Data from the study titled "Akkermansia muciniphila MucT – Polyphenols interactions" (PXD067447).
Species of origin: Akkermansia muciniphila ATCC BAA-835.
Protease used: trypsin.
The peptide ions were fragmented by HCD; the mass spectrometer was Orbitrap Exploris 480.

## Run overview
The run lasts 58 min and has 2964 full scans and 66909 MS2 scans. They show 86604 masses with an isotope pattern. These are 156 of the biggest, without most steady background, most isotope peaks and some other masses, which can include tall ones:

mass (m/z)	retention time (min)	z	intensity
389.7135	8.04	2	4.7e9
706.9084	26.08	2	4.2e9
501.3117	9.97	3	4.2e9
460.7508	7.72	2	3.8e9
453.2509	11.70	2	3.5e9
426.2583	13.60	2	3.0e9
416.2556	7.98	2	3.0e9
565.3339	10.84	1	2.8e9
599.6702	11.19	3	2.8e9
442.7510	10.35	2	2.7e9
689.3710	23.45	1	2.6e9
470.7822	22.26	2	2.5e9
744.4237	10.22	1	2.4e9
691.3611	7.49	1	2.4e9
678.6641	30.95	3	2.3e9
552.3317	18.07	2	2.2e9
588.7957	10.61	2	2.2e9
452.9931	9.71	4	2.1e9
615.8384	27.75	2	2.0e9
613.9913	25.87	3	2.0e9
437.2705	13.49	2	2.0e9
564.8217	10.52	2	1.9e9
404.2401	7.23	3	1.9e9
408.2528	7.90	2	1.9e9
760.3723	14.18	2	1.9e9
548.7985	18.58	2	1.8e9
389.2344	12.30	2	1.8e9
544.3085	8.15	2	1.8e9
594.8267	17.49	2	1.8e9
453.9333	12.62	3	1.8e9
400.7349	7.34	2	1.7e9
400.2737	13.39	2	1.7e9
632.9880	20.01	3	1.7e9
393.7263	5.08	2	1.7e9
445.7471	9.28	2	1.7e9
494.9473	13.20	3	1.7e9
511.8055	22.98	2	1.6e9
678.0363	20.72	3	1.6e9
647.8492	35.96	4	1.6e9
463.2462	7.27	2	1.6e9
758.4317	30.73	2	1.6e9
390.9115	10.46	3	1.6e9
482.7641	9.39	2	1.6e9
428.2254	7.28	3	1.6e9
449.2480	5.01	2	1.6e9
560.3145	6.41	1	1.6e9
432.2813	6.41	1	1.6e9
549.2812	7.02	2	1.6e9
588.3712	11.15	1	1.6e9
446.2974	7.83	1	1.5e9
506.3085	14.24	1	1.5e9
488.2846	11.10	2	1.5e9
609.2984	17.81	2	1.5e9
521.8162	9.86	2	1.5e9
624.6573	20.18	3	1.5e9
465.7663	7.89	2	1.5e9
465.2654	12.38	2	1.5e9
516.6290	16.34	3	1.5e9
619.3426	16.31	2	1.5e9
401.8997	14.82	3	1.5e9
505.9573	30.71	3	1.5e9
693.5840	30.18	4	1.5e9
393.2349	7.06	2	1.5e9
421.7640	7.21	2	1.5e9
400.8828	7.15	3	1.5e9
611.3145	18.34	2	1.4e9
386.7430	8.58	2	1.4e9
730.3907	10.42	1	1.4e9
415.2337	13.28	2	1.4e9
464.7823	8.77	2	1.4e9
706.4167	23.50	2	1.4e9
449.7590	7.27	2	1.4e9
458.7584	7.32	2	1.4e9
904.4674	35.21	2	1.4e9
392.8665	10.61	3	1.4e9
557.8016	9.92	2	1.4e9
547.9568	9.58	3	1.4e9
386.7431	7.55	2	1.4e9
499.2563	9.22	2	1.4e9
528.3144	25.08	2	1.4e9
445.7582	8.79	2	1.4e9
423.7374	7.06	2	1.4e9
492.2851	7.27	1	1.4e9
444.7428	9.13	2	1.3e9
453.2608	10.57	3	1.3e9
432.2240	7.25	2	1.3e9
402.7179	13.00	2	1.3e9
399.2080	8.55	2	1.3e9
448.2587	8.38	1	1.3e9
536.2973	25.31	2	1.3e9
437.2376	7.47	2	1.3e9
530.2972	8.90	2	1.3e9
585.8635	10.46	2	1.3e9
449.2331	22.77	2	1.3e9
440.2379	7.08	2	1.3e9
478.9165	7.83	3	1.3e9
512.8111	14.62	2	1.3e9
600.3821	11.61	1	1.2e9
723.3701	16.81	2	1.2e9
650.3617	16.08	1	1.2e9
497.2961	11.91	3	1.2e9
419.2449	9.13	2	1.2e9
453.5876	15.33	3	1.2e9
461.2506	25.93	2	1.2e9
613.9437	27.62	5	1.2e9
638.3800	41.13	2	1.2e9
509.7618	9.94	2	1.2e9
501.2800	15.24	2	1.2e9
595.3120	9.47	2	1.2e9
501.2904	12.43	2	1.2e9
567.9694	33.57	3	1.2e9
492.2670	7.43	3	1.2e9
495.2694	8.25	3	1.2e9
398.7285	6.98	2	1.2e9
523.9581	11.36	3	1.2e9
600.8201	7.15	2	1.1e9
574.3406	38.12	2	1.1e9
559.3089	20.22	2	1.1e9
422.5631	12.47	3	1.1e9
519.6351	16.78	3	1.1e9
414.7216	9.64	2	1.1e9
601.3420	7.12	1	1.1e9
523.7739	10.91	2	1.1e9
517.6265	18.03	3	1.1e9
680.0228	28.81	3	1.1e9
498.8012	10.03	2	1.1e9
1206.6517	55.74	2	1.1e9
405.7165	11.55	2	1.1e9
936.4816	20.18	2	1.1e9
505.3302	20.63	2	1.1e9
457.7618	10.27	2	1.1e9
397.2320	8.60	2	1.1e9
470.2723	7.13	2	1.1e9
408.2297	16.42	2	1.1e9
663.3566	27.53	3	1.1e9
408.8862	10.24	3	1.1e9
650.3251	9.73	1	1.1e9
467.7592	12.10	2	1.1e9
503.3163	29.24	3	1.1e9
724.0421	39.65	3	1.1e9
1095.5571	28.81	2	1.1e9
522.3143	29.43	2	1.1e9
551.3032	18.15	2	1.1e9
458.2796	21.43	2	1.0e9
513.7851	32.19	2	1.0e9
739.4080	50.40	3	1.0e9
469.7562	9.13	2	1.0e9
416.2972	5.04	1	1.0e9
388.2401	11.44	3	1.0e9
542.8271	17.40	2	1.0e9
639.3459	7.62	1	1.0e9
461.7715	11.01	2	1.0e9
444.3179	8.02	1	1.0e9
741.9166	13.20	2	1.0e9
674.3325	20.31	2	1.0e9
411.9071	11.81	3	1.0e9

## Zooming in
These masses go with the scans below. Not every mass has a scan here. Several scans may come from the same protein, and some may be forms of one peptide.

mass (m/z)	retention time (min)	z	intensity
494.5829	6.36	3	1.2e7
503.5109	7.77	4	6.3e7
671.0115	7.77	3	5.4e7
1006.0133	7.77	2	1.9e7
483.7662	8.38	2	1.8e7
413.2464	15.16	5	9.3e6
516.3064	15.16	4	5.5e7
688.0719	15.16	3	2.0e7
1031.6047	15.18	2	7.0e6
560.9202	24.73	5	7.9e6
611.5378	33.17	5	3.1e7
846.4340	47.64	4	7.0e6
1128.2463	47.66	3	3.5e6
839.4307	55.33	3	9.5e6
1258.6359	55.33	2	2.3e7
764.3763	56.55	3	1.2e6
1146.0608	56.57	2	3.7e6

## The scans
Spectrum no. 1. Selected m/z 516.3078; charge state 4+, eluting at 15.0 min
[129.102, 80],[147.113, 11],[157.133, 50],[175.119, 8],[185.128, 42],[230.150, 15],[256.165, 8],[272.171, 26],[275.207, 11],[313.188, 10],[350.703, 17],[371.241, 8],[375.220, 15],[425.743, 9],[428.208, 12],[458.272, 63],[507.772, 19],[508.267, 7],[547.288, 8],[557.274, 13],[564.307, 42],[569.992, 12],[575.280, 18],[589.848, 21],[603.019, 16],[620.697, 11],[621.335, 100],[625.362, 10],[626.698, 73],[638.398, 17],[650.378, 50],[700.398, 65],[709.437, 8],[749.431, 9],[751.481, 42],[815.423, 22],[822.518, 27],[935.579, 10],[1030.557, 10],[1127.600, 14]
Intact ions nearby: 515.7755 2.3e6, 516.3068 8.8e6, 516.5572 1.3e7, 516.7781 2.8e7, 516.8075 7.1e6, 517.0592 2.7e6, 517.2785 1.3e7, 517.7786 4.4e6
Ions assigned:
147.113,y1 +K
275.207,y2 +K
700.398,y6
350.703,y6²⁺
815.423,y7 +D
1030.557,y9 +SK
1127.600,y10 +P
564.307,y10²⁺
569.992,y15³⁺
603.019,y16³⁺ +V
626.698,y17³⁺ +A
650.378,y18³⁺ +A
185.128,b2 +LA
256.165,b3 +A
709.437,b7
822.518,b8 +L
129.102,y1-H2O
157.133,a2
313.188,internal PSK
Match: LAAVTRPLLPSKDPAQEKK
Match probability: 99%

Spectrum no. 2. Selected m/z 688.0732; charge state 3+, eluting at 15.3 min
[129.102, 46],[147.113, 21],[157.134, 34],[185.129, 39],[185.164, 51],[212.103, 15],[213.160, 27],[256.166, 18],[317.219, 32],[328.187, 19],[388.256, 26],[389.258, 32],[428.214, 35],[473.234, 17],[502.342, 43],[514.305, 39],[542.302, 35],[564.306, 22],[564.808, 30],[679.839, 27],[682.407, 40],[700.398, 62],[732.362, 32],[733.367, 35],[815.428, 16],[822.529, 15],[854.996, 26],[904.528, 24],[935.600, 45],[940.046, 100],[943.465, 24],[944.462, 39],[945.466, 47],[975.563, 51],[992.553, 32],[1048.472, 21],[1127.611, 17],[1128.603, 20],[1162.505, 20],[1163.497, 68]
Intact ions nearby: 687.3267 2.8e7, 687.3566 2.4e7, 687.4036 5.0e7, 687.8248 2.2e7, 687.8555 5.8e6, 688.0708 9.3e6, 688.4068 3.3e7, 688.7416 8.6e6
The same neutral mass as scan 1, at another charge and at about the same time. Recurring here: that scan's b2, b3, b8, y1, y6, y7, y10 and y10²⁺.
Ions assigned:
147.113,y1 +K
700.398,y6
815.428,y7 +D
1127.611,y10 +PSK
564.306,y10²⁺
185.129,b2 +LA
256.166,b3 +A
822.529,b8
935.600,b9 +L
129.102,y1-H2O
514.305,y4-H2O
157.134,a2
682.407,precursor-NH3³⁺
428.214,internal PSKD
564.808,y10²⁺+i
Match: LAAVTRPLLPSKDPAQEKK
Match probability: 90%

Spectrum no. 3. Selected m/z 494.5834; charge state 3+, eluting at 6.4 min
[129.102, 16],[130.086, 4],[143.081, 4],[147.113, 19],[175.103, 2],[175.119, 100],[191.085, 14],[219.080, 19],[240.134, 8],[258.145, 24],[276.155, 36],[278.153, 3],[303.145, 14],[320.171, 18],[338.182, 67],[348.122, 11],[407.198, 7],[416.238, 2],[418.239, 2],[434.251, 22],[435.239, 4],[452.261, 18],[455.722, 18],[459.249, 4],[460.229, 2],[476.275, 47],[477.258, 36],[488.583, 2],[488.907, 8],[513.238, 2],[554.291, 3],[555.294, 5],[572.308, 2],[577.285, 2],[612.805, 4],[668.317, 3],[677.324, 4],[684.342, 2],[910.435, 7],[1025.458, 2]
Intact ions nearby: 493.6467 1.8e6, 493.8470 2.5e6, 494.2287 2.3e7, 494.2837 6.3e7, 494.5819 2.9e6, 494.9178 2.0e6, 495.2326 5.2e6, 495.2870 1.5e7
Ions assigned:
175.119,y1 +R
418.239,y3 +KD
555.294,y4 +H
278.153,y4²⁺
684.342,y5 +E
407.198,y6²⁺ +E
910.435,y7 +P
455.722,y7²⁺
1025.458,y8 +D
513.238,y8²⁺
577.285,y9²⁺ +K
612.805,y10²⁺ +A
677.324,y11²⁺ +E
258.145,b2 +KE
572.308,b5 +AKD
668.317,y11-H2O²⁺
240.134,b2-H2O
554.291,b5-H2O
488.583,precursor-H2O³⁺
488.907,precursor-NH3³⁺
Match: KEAKDPEEHKDR
Match probability: 99%

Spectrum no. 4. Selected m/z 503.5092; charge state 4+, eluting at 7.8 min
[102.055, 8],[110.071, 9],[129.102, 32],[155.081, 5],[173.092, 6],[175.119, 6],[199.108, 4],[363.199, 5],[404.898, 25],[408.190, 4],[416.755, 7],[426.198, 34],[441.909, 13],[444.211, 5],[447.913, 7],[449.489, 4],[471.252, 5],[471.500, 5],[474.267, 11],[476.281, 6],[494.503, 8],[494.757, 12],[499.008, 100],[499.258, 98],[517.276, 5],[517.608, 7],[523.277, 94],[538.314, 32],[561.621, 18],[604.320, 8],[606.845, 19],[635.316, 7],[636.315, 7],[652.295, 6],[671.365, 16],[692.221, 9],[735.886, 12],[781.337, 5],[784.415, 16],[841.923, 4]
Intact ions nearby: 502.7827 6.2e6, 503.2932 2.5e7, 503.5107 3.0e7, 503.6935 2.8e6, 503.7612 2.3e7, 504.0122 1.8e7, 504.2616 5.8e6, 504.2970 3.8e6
Ions assigned:
175.119,y1 +R
363.199,y3 +ST
476.281,y4 +I
416.755,y7²⁺ +RTV
474.267,y8²⁺ +D
538.314,y9²⁺ +K
606.845,y10²⁺ +H
404.898,y10³⁺
671.365,y11²⁺ +E
447.913,y11³⁺
735.886,y12²⁺ +E
784.415,y13²⁺ +P
523.277,y13³⁺
841.923,y14²⁺ +D
561.621,y14³⁺
604.320,y15³⁺ +K
471.252,y16⁴⁺ +A
444.211,b4
426.198,b4-H2O
652.295,b6-H2O
781.337,b7-H2O
102.055,a1
173.092,a2
499.008,precursor-H2O⁴⁺
499.258,precursor-NH3⁴⁺
110.071,immonium H
471.500,y16⁴⁺+i
Match: EAKDPEEHKDRTVISTR
Match probability: 99%

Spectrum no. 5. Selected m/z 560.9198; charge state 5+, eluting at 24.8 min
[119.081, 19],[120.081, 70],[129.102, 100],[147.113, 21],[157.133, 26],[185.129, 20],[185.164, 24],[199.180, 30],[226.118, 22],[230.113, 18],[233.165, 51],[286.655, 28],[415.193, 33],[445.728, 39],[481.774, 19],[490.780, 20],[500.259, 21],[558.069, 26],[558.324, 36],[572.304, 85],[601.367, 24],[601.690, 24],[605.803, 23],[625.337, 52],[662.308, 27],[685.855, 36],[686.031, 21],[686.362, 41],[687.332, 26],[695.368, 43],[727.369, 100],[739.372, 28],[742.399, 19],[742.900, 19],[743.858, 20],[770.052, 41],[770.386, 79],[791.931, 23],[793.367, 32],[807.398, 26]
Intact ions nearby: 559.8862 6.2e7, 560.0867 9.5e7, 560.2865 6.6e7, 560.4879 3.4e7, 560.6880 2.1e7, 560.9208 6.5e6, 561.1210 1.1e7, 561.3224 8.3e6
Ions assigned:
147.113,y1 +K
572.304,y5
286.655,y5²⁺
687.332,y6 +D
500.259,y9²⁺ +PSK
415.193,b3 +REE
739.372,b6 +PIN
490.780,b8²⁺ +KL
129.102,y1-H2O
481.774,b8-H2O²⁺
Match: REEPINKLAAVTRPLLPSKDPAQEK
Match probability: 90%

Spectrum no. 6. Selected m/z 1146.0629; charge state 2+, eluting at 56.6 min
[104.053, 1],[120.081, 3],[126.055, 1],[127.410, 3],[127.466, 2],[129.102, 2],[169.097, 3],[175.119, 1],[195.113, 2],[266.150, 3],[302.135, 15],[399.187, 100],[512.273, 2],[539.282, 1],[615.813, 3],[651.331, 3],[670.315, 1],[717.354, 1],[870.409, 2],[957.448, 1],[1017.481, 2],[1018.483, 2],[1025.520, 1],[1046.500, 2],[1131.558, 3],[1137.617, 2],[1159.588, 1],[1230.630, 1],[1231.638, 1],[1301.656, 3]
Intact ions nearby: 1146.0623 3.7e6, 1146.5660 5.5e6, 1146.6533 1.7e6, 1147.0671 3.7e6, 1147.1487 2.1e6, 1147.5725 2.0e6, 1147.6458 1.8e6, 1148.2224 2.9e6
Ions assigned:
302.135,y3 +PAD
399.187,y4 +P
512.273,y5 +I
1046.500,b11
1159.588,b12 +L
1230.630,b13 +A
1301.656,b14 +A
169.097,internal PA
195.113,internal PP
266.150,internal PPA
539.282,internal PADLAA
104.053,immonium M
120.081,immonium F
1231.638,b13+i
Match: LAVMGGFSPADLAAMAEFIPPAD
Match probability: 90%

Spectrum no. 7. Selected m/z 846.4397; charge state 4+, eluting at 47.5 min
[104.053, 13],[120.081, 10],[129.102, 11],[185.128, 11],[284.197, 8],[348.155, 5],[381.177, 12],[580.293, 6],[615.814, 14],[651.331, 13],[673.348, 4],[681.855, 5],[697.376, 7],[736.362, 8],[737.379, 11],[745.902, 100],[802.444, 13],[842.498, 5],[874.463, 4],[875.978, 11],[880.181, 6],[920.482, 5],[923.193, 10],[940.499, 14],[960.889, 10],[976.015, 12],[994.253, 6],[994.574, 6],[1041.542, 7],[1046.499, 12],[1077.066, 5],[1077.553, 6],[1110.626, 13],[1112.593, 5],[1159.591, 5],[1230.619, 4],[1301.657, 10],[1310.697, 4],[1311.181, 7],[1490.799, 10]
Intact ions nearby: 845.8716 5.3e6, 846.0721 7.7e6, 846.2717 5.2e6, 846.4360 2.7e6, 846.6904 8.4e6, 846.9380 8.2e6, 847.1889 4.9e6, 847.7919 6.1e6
Compared with scan 6, the neutral mass is about 1091.62 Da heavier. The peaks in common include scan 6's b11, b12, b13 and b14. Moved by the same mass: that scan's y4 to 1490.799 (y13 here).
Ions assigned:
1110.626,y9
697.376,y12²⁺ +PAD
1490.799,y13 +P
745.902,y13²⁺
802.444,y14²⁺ +I
875.978,y15²⁺ +F
940.499,y16²⁺ +E
976.015,y17²⁺ +A
1041.542,y18²⁺ +M
1077.066,y19²⁺ +A
185.128,b2 +LA
284.197,b3 +V
1046.499,b11
1159.591,b12 +L
1230.619,b13 +A
1301.657,b14 +A
129.102,y1-H2O
348.155,internal AEF
381.177,internal PPAD
104.053,immonium M
120.081,immonium F
Match: LAVMGGFSPADLAAMAEFIPPADPKREEPINK
Match probability: 90%

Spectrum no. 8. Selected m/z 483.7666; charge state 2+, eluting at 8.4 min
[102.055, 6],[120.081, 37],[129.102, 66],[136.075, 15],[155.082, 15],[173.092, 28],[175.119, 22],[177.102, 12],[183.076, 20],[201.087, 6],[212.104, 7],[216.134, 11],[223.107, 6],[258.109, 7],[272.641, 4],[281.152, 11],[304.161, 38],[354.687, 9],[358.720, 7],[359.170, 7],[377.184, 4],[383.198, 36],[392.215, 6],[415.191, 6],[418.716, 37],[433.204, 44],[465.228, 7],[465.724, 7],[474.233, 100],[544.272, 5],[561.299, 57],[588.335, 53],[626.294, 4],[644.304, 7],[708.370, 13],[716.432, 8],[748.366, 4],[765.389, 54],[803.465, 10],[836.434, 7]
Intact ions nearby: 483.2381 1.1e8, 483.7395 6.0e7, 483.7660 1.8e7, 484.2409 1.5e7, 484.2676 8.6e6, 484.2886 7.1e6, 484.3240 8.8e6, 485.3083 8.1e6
Ions assigned:
392.215,y4
588.335,y6 +PV
716.432,y7 +K
358.720,y7²⁺
803.465,y8 +S
129.102,y1-H2O
223.107,a2
136.075,immonium Y
Match: YSKPVTSGK
Match probability: 80%
Lower-ranked matches: something else, probability 20%

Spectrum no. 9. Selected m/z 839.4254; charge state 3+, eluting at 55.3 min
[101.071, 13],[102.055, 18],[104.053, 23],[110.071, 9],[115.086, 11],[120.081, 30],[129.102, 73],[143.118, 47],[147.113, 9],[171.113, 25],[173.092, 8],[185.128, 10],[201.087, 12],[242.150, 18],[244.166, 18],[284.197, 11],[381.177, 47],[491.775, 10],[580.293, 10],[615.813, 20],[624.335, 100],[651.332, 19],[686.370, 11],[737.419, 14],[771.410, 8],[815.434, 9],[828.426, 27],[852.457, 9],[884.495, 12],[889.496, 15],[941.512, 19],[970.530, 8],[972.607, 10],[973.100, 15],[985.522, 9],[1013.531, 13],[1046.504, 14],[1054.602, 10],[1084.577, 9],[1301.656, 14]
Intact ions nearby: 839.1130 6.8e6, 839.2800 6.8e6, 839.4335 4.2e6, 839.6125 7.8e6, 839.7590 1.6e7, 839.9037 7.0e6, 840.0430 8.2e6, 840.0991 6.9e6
Relative to scan 6, the neutral mass is about 225.14 Da heavier. The peaks in common include that scan's b11 and b14. Shifted by that mass: scan 6's y4 to 624.335 (y6 here), y5 to 737.419 (y7 here).
Ions assigned:
147.113,y1 +K
244.166,y2 +P
624.335,y6
737.419,y7 +I
884.495,y8 +F
1013.531,y9 +E
1084.577,y10 +A
185.128,b2 +LA
284.197,b3 +V
1046.504,b11
1301.656,b14 +LAA
129.102,y1-H2O
381.177,internal PPAD
102.055,immonium E
104.053,immonium M
120.081,immonium F
Match: LAVMGGFSPADLAAMAEFIPPADPK
Match probability: 90%

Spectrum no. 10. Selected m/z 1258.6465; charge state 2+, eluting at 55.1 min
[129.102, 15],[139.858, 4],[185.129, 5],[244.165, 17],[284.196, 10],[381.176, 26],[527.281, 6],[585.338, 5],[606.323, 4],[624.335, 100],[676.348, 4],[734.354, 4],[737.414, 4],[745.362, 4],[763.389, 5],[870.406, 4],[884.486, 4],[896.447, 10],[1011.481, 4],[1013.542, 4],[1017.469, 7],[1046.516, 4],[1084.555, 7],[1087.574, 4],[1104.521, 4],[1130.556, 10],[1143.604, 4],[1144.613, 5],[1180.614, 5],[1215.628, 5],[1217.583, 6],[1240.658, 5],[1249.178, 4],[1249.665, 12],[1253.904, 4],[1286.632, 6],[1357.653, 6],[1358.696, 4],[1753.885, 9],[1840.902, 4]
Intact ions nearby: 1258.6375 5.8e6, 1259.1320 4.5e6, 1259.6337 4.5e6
The same neutral mass as scan 9, in a different charge state and at about the same time. The peaks in common include that scan's b3, b11, y2, y6, y7, y8, y9 and y10.
Ions assigned:
244.165,y2 +PK
527.281,y5 +PAD
624.335,y6 +P
737.414,y7 +I
884.486,y8 +F
1013.542,y9 +E
1084.555,y10 +A
1215.628,y11 +M
1286.632,y12 +A
1753.885,y17
1840.902,y18 +S
185.129,b2 +LA
284.196,b3 +V
676.348,b7
763.389,b8 +S
1046.516,b11 +PAD
129.102,y1-H2O
606.323,y6-H2O
745.362,b8-H2O
381.176,internal PPAD
Match: LAVMGGFSPADLAAMAEFIPPADPK
Match probability: 90%

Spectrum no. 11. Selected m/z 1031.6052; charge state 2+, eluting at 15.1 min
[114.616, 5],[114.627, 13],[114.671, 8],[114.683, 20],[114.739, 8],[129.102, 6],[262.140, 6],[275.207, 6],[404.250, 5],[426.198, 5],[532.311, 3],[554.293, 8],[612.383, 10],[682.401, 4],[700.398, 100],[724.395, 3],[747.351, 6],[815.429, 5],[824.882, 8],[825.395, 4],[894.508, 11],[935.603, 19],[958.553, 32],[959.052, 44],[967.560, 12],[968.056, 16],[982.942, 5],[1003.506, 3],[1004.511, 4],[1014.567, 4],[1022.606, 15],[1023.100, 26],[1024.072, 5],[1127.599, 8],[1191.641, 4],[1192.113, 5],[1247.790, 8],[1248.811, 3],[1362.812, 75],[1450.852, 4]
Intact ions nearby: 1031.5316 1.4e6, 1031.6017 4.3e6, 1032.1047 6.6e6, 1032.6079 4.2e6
Same neutral mass as scan 2, in a different charge state and at about the same time. Shared peaks include scan 2's b9, y6, y7 and y10.
Ions assigned:
275.207,y2 +KK
404.250,y3 +E
532.311,y4 +Q
700.398,y6 +PA
815.429,y7 +D
1127.599,y10 +PSK
612.383,b6
935.603,b9 +PLL
1247.790,b12 +PSK
1362.812,b13 +D
894.508,b17²⁺
958.553,b18²⁺ +K
129.102,y1-H2O
1022.606,precursor-H2O²⁺
1023.100,precursor-NH3²⁺
426.198,internal PAQE
554.293,internal PAQEK
959.052,b18²⁺+i
Match: LAAVTRPLLPSKDPAQEKK
Match probability: 90%

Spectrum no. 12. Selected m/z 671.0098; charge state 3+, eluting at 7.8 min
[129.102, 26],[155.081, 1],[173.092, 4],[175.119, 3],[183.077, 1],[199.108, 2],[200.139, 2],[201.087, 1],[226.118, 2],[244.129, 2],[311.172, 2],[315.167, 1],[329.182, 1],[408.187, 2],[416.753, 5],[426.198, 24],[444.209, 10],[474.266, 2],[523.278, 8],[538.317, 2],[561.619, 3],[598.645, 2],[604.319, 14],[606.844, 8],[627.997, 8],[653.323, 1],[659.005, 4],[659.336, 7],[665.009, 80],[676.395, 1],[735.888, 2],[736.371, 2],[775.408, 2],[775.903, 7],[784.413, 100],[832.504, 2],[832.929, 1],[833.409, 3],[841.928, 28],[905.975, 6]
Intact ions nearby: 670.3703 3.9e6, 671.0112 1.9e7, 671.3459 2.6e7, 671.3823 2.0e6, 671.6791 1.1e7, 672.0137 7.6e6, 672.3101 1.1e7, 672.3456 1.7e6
The same neutral mass as scan 4, at another charge and at about the same time. Shared peaks include scan 4's y8²⁺, y9²⁺, y10²⁺, y12²⁺, y13²⁺, y14²⁺, y14³⁺ and y15³⁺.
Ions assigned:
175.119,y1 +R
676.395,y6
832.504,y7 +R
416.753,y7²⁺
474.266,y8²⁺ +D
538.317,y9²⁺ +K
606.844,y10²⁺ +H
735.888,y12²⁺ +EE
784.413,y13²⁺ +P
841.928,y14²⁺ +D
561.619,y14³⁺
905.975,y15²⁺ +K
604.319,y15³⁺
627.997,y16³⁺ +A
201.087,b2 +EA
329.182,b3 +K
444.209,b4 +D
775.408,y13-H2O²⁺
775.903,y13-NH3²⁺
832.929,y14-H2O²⁺
833.409,y14-NH3²⁺
183.077,b2-H2O
311.172,b3-H2O
426.198,b4-H2O
173.092,a2
665.009,precursor-H2O³⁺
200.139,internal AK
244.129,internal KD
315.167,internal AKD
Match: EAKDPEEHKDRTVISTR
Match probability: 99%

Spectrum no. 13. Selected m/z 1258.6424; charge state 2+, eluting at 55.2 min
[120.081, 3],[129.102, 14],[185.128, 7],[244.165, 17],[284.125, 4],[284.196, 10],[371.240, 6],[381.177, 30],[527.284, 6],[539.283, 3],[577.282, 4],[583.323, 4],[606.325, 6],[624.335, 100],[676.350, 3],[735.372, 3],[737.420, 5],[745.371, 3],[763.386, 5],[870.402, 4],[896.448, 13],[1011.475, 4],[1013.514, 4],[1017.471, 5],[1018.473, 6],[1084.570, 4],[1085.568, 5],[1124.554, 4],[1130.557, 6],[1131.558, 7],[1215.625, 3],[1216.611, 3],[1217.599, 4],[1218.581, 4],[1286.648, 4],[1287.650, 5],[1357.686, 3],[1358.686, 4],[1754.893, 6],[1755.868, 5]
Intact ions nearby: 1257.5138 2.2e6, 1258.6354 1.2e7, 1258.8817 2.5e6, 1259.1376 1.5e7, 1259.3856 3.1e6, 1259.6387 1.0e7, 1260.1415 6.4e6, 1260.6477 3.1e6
The same precursor as scan 10 and at about the same time. Recurring here: scan 10's b7, b8, y2, y5, y6, y7, y10 and y12.
Ions assigned:
244.165,y2 +PK
527.284,y5 +PAD
624.335,y6 +P
737.420,y7 +I
1084.570,y10 +AEF
1286.648,y12 +AM
1357.686,y13 +A
185.128,b2 +LA
284.196,b3 +V
676.350,b7
763.386,b8 +S
129.102,y1-H2O
606.325,y6-H2O
745.371,b8-H2O
284.125,internal PAD
381.177,internal PPAD
539.283,internal PADLAA
120.081,immonium F
1085.568,y10+i
1287.650,y12+i
1358.686,y13+i
Match: LAVMGGFSPADLAAMAEFIPPADPK
Match probability: 90%

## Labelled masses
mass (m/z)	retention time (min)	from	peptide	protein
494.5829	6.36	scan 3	KEAKDPEEHKDR	Uncharacterized protein (B2UNJ0)
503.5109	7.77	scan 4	EAKDPEEHKDRTVISTR	Uncharacterized protein (B2UNJ0)
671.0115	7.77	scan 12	EAKDPEEHKDRTVISTR	Uncharacterized protein (B2UNJ0)
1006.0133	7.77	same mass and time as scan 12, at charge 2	EAKDPEEHKDRTVISTR	Uncharacterized protein (B2UNJ0)
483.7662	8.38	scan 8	YSKPVTSGK (uncertain)	Uncharacterized protein (B2UNJ0), if the peptide is right
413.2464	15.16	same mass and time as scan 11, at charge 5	LAAVTRPLLPSKDPAQEKK	Uncharacterized protein (B2UNJ0)
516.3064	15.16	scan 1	LAAVTRPLLPSKDPAQEKK	Uncharacterized protein (B2UNJ0)
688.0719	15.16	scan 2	LAAVTRPLLPSKDPAQEKK	Uncharacterized protein (B2UNJ0)
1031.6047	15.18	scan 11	LAAVTRPLLPSKDPAQEKK	Uncharacterized protein (B2UNJ0)
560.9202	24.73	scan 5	REEPINKLAAVTRPLLPSKDPAQEK	Uncharacterized protein (B2UNJ0)
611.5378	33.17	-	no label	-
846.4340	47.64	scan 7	LAVMGGFSPADLAAMAEFIPPADPKREEPINK	Uncharacterized protein (B2UNJ0)
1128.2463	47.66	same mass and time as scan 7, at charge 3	LAVMGGFSPADLAAMAEFIPPADPKREEPINK	Uncharacterized protein (B2UNJ0)
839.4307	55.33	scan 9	LAVMGGFSPADLAAMAEFIPPADPK	Uncharacterized protein (B2UNJ0)
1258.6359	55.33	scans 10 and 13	LAVMGGFSPADLAAMAEFIPPADPK	Uncharacterized protein (B2UNJ0)
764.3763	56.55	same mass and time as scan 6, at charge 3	LAVMGGFSPADLAAMAEFIPPAD	Uncharacterized protein (B2UNJ0)
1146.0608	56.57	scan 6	LAVMGGFSPADLAAMAEFIPPAD	Uncharacterized protein (B2UNJ0)

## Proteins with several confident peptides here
- Scans 1, 2, 3, 4, 5, 6, 7, 9, 10, 11, 12 and 13: 7 peptides of Uncharacterized protein (Amuc_0464, B2UNJ0). These scans cover residues 138-205 of its 209 residues. Scan 8 may belong here too.